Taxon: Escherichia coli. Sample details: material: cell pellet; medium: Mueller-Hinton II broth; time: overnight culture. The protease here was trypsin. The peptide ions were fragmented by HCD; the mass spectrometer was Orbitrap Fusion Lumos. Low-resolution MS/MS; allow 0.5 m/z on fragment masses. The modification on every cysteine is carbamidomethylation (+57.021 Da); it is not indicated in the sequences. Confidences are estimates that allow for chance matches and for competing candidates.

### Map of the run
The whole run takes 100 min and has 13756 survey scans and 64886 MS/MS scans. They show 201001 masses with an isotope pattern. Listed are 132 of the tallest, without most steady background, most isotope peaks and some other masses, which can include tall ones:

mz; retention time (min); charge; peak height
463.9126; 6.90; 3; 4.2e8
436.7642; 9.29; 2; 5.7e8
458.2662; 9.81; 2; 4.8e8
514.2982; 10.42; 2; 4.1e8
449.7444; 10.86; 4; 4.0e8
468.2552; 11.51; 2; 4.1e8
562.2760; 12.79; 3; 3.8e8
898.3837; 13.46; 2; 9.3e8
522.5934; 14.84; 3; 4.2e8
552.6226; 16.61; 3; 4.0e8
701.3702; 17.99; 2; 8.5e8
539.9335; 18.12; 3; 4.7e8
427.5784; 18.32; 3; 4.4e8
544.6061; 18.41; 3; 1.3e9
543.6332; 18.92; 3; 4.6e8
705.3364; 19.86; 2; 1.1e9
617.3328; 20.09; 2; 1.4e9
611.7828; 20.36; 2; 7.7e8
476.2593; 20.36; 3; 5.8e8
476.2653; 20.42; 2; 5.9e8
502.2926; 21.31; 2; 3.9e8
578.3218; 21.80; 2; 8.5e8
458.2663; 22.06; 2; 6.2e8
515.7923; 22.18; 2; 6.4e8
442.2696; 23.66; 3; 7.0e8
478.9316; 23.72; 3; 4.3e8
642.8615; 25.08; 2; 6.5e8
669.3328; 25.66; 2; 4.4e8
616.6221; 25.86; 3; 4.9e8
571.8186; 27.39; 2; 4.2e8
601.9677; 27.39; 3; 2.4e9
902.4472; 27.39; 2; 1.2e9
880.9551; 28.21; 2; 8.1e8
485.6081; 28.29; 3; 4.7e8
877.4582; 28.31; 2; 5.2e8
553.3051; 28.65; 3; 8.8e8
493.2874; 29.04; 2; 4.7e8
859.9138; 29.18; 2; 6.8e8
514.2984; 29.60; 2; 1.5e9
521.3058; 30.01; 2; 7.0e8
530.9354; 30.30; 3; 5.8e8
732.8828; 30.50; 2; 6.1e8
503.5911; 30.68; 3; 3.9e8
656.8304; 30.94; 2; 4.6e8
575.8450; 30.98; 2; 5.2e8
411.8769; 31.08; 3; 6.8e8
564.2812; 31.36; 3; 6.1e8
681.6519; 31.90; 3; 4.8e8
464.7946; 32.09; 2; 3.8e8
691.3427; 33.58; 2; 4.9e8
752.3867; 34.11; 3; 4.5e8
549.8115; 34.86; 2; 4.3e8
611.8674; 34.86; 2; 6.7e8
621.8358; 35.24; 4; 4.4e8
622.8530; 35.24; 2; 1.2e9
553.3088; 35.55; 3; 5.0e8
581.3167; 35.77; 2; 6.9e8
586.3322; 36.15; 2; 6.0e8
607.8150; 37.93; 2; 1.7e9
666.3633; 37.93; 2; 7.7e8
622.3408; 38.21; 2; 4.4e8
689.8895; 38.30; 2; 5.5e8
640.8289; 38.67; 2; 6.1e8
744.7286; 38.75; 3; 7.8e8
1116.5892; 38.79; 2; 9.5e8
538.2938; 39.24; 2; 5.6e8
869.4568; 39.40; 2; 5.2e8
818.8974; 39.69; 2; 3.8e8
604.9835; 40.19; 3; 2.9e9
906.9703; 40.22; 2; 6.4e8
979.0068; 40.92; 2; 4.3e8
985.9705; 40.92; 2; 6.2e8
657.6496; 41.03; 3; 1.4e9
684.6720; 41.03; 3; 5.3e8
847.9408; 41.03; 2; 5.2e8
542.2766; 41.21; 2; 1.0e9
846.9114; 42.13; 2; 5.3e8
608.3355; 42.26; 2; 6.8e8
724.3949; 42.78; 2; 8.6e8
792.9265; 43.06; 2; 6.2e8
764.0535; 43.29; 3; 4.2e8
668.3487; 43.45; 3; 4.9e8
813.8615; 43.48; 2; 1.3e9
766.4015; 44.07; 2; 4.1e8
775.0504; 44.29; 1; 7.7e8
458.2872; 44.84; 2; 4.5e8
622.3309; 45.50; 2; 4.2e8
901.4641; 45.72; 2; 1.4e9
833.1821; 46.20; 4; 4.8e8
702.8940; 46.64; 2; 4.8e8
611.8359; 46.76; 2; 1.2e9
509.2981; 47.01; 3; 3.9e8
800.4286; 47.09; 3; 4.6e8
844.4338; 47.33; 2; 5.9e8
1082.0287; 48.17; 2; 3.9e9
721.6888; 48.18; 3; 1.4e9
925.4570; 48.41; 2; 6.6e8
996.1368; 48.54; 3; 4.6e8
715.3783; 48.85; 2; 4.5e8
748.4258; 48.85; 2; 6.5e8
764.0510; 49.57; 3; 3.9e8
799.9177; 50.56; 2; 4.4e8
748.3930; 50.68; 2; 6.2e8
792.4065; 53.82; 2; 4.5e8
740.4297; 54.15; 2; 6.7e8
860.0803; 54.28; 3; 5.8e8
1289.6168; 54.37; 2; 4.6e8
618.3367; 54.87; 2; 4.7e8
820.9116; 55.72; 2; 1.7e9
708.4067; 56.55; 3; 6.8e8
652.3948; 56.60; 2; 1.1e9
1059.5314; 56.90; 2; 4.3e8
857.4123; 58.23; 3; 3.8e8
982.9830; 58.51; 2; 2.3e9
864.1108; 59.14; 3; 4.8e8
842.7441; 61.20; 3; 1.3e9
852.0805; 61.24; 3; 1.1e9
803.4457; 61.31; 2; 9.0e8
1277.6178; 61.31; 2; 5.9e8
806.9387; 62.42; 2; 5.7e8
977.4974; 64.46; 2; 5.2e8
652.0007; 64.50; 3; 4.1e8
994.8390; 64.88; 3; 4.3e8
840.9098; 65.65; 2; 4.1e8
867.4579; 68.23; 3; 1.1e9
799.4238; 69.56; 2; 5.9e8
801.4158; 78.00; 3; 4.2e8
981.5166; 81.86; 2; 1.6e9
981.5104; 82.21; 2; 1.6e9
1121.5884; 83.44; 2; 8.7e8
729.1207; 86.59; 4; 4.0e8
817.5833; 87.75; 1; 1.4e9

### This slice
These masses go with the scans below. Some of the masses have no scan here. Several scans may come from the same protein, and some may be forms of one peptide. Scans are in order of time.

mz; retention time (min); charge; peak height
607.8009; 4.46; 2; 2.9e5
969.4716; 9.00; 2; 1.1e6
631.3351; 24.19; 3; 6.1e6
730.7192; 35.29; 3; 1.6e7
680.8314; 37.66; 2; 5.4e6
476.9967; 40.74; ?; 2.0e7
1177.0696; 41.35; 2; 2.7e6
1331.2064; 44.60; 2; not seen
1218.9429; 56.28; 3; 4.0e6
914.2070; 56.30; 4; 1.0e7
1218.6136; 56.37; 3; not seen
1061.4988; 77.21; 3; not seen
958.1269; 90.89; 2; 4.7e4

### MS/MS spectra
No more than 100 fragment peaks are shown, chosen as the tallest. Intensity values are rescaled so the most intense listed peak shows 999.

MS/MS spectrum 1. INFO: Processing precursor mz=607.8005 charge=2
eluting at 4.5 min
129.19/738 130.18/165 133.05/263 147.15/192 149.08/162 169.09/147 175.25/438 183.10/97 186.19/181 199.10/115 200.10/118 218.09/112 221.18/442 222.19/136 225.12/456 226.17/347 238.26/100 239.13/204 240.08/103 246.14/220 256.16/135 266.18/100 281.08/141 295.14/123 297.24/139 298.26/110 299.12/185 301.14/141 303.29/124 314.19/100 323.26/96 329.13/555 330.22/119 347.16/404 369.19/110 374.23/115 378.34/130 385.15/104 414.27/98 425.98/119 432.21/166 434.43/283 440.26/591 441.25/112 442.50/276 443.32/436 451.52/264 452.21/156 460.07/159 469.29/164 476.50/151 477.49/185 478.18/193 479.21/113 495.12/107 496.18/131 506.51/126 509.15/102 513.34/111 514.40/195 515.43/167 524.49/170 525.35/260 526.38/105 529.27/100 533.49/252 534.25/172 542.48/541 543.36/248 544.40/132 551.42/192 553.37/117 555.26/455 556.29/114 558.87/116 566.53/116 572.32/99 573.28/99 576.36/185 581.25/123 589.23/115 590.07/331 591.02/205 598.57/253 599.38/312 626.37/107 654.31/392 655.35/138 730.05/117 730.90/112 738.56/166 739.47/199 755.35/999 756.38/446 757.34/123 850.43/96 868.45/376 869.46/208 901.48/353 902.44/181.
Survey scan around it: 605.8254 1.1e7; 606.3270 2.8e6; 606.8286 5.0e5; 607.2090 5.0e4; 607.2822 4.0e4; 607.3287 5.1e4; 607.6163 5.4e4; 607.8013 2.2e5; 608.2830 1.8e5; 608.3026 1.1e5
Sequence: EGCITVDHKR (confidence 99%)
Annotated peaks:
755.35 → y6
440.26 → y3
329.13 → b3-18
555.26 → y4
756.38 → y6 M+1
175.25 → y1
347.16 → b3
654.31 → y5
868.45 → y7
869.46 → y7 M+1
460.07 → b4
169.09 → b2-18
655.35 → y5 M+1
303.29 → y2
556.29 → y4 M+1
441.25 → y3 M+1
850.43 → y7-18

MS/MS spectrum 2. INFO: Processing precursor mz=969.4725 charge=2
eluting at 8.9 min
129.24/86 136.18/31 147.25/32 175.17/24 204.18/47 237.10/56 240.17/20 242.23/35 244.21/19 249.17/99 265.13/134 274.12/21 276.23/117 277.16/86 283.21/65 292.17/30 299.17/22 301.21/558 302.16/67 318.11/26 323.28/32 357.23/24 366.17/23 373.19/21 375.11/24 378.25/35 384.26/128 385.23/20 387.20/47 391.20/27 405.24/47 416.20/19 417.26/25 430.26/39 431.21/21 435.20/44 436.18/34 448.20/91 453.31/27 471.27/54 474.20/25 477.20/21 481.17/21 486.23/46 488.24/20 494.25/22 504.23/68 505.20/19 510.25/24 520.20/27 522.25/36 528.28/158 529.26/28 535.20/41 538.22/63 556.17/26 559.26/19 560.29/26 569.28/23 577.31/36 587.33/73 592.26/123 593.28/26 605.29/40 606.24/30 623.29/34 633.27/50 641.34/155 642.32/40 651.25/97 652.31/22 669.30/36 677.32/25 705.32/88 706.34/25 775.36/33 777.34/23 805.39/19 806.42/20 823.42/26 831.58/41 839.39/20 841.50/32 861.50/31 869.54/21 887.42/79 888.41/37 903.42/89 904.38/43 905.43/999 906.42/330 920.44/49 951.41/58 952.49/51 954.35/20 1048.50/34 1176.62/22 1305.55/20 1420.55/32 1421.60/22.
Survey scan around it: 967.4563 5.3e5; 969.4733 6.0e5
Sequence: YIIKDEQKNESAQDTR (confidence 90%)
Annotated peaks:
276.23 → y2
249.17 → a2
903.42 → y8-17
633.27 → b5
920.44 → y8
904.38 → y8-17 M+1
605.29 → a5
1048.50 → y9
1420.55 → y12
391.20 → y3
677.32 → y6
175.17 → y1
1176.62 → y10
1421.60 → y12 M+1
806.42 → y7

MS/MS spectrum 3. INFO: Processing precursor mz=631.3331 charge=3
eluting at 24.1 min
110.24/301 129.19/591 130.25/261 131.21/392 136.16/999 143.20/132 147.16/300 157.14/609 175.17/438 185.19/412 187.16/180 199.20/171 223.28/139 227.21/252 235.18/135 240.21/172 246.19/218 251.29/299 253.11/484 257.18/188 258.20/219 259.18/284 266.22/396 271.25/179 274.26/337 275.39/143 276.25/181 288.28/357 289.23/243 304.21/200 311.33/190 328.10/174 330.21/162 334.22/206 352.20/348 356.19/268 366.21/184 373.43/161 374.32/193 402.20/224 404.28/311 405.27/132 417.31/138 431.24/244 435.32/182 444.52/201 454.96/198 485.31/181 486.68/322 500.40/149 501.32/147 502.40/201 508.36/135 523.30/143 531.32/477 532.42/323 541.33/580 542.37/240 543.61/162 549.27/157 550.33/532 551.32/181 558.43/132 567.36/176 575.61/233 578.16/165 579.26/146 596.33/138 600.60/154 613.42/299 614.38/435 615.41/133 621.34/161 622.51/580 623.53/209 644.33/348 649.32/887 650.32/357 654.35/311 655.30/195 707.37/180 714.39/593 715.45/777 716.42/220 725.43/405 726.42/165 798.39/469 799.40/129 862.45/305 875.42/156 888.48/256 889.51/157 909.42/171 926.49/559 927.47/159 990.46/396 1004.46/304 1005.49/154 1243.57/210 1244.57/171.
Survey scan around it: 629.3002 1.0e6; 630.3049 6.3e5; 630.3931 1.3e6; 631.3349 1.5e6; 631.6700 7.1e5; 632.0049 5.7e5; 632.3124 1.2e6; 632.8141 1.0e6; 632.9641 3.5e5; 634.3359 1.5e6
Sequence: ALIHDVPEEYAIHKEK (confidence 99%)
Annotated peaks:
136.16 → immonium Y
649.32 → b6
157.14 → a2
129.19 → y1-18
541.33 → y4
622.51 → y10^2
550.33 → b5
798.39 → y13^2
185.19 → b2
725.43 → y6
650.32 → b6 M+1
486.68 → y12^3
654.35 → y5
404.28 → y3
1004.46 → b9
110.24 → immonium H
147.16 → y1
259.18 → y2-17
888.48 → y7
542.37 → y4 M+1
258.20 → y2-18
1243.57 → y10
435.32 → b4
551.32 → b5 M+1
276.25 → y2
271.25 → y4^2
1244.57 → y10 M+1
726.42 → y6 M+1
889.51 → y7 M+1
875.42 → b8
1005.49 → b9 M+1
523.30 → y4-18
417.31 → b4-18

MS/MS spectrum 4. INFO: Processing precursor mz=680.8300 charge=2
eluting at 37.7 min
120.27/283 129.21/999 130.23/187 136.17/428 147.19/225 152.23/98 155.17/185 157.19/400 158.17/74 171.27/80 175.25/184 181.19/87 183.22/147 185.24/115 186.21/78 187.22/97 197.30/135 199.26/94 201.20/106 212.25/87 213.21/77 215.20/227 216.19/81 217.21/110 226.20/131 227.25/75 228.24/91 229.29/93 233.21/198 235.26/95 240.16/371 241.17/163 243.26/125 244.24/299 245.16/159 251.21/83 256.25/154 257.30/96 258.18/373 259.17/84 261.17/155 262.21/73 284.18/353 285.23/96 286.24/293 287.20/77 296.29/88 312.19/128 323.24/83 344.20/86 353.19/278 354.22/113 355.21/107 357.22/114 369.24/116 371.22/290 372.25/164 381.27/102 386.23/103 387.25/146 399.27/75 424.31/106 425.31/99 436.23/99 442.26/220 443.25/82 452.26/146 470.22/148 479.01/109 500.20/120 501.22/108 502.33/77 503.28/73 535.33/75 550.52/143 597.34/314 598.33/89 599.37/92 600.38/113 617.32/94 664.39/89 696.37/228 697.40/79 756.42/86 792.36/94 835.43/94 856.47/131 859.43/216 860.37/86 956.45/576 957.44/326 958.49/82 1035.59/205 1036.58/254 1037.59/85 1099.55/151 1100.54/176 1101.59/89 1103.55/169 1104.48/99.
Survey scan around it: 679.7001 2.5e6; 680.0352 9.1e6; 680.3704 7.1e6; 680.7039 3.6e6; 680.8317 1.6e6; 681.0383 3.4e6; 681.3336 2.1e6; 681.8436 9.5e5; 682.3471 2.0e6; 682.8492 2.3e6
Sequence: EQFPYVGTTYR (confidence 99%)
Annotated peaks:
956.45 → y8
136.17 → immonium Y
157.19 → y1-18
258.18 → b2
240.16 → b2-18
957.44 → y8 M+1
597.34 → y5
696.37 → y6
859.43 → y7
175.25 → y1
1103.55 → y9
387.25 → b3-18
479.01 → y8^2
1104.48 → y9 M+1
598.33 → y5 M+1
860.37 → y7 M+1
697.40 → y6 M+1

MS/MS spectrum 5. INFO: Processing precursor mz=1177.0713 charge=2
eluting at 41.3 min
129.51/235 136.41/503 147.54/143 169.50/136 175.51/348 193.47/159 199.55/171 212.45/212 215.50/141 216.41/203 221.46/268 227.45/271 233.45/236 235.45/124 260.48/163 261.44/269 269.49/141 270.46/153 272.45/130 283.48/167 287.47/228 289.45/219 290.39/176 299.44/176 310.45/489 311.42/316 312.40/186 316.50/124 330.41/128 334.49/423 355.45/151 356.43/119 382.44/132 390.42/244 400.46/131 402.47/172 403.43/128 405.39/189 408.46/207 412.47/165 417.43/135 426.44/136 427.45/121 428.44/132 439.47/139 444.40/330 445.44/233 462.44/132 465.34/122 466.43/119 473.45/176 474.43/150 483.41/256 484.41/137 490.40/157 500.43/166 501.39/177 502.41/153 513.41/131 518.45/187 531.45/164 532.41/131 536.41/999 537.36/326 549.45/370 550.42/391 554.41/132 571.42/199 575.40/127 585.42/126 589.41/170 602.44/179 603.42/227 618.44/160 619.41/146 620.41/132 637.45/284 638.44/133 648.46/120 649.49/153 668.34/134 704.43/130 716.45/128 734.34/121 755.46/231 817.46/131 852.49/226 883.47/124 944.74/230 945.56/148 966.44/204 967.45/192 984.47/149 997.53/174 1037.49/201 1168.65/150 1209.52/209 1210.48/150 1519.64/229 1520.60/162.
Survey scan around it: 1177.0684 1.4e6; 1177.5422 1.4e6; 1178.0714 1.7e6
Sequence: GYIANTLTPNVGDANSQTPEYK (confidence 99%)
Annotated peaks:
536.41 → y4
136.41 → immonium Y
310.45 → y2
334.49 → b3
537.36 → y4 M+1
637.45 → y5
1519.64 → y14
603.42 → b6-17
852.49 → y7
1209.52 → y11
966.44 → y8
1037.49 → y9
405.39 → b4
602.44 → b6-18
501.39 → b5-18
1520.60 → y14 M+1
1210.48 → y11 M+1
439.47 → y3
638.44 → y5 M+1
817.46 → b8-17
716.45 → b7-17

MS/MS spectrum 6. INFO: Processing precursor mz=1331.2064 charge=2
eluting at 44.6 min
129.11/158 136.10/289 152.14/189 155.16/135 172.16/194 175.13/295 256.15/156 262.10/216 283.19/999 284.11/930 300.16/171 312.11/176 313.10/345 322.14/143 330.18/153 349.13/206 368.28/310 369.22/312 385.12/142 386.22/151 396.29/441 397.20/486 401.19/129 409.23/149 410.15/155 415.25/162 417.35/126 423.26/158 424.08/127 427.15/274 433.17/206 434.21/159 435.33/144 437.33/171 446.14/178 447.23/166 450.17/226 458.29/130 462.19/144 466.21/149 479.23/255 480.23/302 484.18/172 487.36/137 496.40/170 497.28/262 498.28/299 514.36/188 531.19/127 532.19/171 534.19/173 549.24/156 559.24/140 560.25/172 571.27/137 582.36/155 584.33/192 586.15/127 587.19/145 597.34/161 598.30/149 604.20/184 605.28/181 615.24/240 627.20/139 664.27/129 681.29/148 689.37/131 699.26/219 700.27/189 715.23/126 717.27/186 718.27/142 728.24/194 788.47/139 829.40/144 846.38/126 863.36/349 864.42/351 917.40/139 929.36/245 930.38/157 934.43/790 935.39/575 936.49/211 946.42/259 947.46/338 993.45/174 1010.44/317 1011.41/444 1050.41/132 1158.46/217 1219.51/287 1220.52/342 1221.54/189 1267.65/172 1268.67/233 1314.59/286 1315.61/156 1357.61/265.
Sequence: KLGLTNTTFQTVHGLDAPGQFSTAR selected as M+1 (confidence 25%); KLGLTNTTFQTVHGLDAPGQ[Deamidated]FSTAR (confidence 5%); something else (confidence 70%)
Either deamidation, or the instrument picked a heavier isotope.
Annotated peaks (top candidate):
934.43 → y9
935.39 → y9 M+1
863.36 → y8
175.13 → y1
1219.51 → y12
496.40 → b5-17
829.40 → b8
917.40 → y9-17
627.20 → b6
846.38 → y8-17

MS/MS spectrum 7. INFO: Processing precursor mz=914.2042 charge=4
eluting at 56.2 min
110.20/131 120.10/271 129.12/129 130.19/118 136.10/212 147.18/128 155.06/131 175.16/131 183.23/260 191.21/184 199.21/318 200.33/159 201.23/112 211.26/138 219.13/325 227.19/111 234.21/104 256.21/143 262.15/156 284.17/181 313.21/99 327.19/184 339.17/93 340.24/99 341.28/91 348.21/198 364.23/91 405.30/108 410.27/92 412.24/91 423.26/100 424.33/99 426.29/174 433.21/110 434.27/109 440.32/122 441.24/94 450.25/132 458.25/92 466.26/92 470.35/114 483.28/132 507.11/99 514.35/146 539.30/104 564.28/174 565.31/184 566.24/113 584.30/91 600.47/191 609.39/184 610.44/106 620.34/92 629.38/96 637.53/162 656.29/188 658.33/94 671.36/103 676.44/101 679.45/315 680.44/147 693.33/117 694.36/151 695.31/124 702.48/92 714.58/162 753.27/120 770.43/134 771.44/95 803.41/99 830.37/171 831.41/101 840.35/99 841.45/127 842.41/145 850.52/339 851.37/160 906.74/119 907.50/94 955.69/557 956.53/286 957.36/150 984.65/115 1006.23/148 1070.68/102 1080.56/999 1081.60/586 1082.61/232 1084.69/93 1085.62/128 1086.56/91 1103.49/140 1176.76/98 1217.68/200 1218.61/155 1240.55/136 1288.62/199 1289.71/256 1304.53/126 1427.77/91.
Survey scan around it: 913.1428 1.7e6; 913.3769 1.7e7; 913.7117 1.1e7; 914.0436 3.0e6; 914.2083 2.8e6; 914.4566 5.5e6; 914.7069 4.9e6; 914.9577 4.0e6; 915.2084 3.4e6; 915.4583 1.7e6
Sequence: M[Oxidation]AEGPFPEHYEPIETPLGTNPLHPNVVSNPVVR (confidence 99%)
Annotated peaks:
1080.56 → y10
1081.60 → y10 M+1
955.69 → y18^2
850.52 → y16^2
219.13 → b2
136.10 → immonium Y
1217.68 → y11
348.21 → b3
1218.61 → y11 M+1
1006.23 → y19^2
256.21 → y2-18
1240.55 → y23^2
770.43 → y7
110.20 → immonium H
175.16 → y1
1304.53 → b11
470.35 → y4
405.30 → b4
671.36 → y6
1070.68 → y20^2
1427.77 → y13
584.30 → y5

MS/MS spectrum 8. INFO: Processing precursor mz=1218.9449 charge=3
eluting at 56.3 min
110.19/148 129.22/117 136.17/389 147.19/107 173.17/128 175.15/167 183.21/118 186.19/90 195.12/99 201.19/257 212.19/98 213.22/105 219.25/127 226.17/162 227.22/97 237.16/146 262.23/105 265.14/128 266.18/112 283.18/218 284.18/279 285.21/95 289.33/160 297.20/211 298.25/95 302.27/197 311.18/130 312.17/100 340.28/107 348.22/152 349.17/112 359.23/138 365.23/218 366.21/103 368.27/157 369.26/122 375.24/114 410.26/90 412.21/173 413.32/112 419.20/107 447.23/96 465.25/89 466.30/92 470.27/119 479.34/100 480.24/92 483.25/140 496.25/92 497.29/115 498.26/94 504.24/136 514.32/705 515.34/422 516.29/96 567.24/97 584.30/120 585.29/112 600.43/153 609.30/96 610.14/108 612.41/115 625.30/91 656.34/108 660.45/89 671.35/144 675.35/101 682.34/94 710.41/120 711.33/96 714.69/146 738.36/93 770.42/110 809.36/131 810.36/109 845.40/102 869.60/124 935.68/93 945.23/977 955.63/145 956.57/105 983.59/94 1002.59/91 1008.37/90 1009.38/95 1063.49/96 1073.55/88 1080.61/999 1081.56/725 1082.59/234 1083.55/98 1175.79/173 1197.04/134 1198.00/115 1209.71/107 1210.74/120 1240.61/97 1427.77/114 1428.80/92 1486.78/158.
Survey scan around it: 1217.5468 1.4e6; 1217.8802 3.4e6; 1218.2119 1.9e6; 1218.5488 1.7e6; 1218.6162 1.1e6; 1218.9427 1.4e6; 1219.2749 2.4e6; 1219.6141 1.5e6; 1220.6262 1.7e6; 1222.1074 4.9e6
Sequence: M[Oxidation]AEGPFPEHYEPIETPLGTNPLHPNVVSNPVVR selected as M+1 (confidence 85%); something else (confidence 15%)
Annotated peaks:
1080.61 → y10
1081.56 → y10 M+1
136.17 → immonium Y
201.19 → b2-18
1175.79 → y22^2
175.15 → y1
348.22 → b3
110.19 → immonium H
955.63 → y18^2
671.35 → y6
219.25 → b2
869.60 → y8
584.30 → y5
470.27 → y4
1427.77 → y13
770.42 → y7
1240.61 → y23^2
983.59 → y9
1428.80 → y13 M+1

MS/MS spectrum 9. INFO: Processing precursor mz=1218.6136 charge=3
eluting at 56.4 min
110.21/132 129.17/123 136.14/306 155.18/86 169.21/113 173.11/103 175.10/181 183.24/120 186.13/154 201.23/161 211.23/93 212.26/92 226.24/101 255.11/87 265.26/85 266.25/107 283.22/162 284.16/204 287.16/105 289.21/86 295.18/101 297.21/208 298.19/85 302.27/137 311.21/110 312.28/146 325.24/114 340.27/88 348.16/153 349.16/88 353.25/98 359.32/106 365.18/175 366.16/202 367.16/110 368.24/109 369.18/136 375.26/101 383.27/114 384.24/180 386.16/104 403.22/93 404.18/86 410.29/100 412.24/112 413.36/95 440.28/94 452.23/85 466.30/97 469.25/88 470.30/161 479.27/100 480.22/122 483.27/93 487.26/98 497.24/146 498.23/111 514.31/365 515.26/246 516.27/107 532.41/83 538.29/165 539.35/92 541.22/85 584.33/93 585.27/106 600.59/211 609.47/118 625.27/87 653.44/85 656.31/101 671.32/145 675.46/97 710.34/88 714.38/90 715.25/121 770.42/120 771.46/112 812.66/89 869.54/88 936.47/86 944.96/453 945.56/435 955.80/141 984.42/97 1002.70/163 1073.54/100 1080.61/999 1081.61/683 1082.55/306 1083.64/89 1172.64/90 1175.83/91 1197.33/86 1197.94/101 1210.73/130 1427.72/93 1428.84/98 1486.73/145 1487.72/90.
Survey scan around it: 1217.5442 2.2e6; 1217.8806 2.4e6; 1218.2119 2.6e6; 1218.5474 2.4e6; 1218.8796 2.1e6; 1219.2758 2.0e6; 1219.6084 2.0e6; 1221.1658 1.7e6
Same neutral mass as scan 7, in a different charge state and at about the same time. Recurring here: scan 7's y1, y4, y5, y6, y7, y10, y13 and y18^2.
Sequence: M[Oxidation]AEGPFPEHYEPIETPLGTNPLHPNVVSNPVVR (confidence 90%)
Annotated peaks:
1080.61 → y10
1081.61 → y10 M+1
136.14 → immonium Y
175.10 → y1
470.30 → y4
348.16 → b3
671.32 → y6
955.80 → y18^2
770.42 → y7
609.47 → y11^2
1428.84 → y13 M+1
984.42 → a9
1427.72 → y13
584.33 → y5
1175.83 → y22^2
714.38 → y13^2 or y20^3
869.54 → y8

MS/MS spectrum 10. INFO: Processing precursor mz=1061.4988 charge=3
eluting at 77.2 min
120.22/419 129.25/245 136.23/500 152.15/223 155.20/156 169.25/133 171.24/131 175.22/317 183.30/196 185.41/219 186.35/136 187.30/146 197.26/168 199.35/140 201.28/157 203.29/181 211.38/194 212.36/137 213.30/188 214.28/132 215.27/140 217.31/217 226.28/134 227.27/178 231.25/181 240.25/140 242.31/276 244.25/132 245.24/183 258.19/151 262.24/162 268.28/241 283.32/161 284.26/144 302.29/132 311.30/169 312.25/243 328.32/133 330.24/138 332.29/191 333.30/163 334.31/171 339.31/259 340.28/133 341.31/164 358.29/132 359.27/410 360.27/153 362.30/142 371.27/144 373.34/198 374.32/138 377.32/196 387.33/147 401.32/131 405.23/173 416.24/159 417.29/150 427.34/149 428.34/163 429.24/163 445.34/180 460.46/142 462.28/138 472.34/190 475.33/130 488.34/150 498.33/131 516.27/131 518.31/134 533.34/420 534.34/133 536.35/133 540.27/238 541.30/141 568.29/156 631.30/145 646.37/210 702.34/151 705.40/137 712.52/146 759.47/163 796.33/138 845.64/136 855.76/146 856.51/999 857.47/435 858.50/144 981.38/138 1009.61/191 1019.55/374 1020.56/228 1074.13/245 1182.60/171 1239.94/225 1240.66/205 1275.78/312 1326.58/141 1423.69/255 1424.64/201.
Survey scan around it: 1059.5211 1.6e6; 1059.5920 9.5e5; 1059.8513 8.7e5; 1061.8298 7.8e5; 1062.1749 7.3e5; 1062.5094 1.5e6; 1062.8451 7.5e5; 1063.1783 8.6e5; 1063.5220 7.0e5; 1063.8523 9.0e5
Sequence: TEQLYDTLFTTSDDEPGSYYPLIAESAR (confidence 99%)
Annotated peaks:
856.51 → y8
136.23 → immonium Y
857.47 → y8 M+1
533.34 → y5
120.22 → immonium F
359.27 → b3
1019.55 → y9
175.22 → y1
1423.69 → y13
1020.56 → y9 M+1
646.37 → y6
1424.64 → y13 M+1
472.34 → b4
1182.60 → y10
759.47 → y7
712.52 → y13^2
1326.58 → y12
462.28 → y4
534.34 → y5 M+1
516.27 → y5-17

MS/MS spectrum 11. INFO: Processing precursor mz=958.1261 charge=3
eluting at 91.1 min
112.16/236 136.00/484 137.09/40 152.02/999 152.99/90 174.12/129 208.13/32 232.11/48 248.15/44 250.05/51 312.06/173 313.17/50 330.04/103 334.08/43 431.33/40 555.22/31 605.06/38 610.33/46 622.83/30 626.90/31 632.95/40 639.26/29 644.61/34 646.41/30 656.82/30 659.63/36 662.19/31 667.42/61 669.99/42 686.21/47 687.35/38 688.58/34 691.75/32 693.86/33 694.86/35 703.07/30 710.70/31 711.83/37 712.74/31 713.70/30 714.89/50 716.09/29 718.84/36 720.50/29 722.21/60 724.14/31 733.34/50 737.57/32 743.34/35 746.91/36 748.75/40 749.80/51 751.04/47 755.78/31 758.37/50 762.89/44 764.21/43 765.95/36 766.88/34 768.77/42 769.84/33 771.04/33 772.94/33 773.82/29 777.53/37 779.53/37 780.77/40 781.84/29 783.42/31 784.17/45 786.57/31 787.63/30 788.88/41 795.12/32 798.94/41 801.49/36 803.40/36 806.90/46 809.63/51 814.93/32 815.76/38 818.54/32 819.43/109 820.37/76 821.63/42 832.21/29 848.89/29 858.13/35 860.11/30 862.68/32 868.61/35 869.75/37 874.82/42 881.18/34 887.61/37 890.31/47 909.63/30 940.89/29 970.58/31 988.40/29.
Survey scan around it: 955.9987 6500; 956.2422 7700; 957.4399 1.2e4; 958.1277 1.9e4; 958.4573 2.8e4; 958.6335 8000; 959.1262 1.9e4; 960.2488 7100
Sequence: none found

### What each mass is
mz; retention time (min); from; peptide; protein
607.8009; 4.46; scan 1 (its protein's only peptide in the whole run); EGCITVDHKR; ydhY (rests on one peptide)
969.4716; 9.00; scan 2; YIIKDEQKNESAQDTR; yejA
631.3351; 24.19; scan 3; ALIHDVPEEYAIHKEK; dacC
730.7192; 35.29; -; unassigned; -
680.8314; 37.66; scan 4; EQFPYVGTTYR; fdnG
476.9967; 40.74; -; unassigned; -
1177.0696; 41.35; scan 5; GYIANTLTPNVGDANSQTPEYK; fdnG
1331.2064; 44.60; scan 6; KLGLTNTTFQTVHGLDAPGQFSTAR selected as M+1 (only a guess); dacC, if the peptide is right
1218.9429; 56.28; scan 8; M[Oxidation]AEGPFPEHYEPIETPLGTNPLHPNVVSNPVVR selected as M+1; fdnG
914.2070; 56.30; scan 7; M[Oxidation]AEGPFPEHYEPIETPLGTNPLHPNVVSNPVVR; fdnG
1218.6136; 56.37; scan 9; M[Oxidation]AEGPFPEHYEPIETPLGTNPLHPNVVSNPVVR; fdnG
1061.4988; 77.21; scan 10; TEQLYDTLFTTSDDEPGSYYPLIAESAR; yejA
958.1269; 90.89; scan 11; unassigned; -

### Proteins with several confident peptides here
- Scans 2 and 10: 2 peptides of Uncharacterized protein YejA (yejA, P33913). These scans cover residues 80-107 and 293-308 of its 604 residues.
- Scans 4, 5, 7, 8 and 9: 3 peptides of Formate dehydrogenase, nitrate-inducible, major subunit (fdnG, P24183). These scans cover residues 841-873, 886-896 and 985-1006 of its 1015 residues.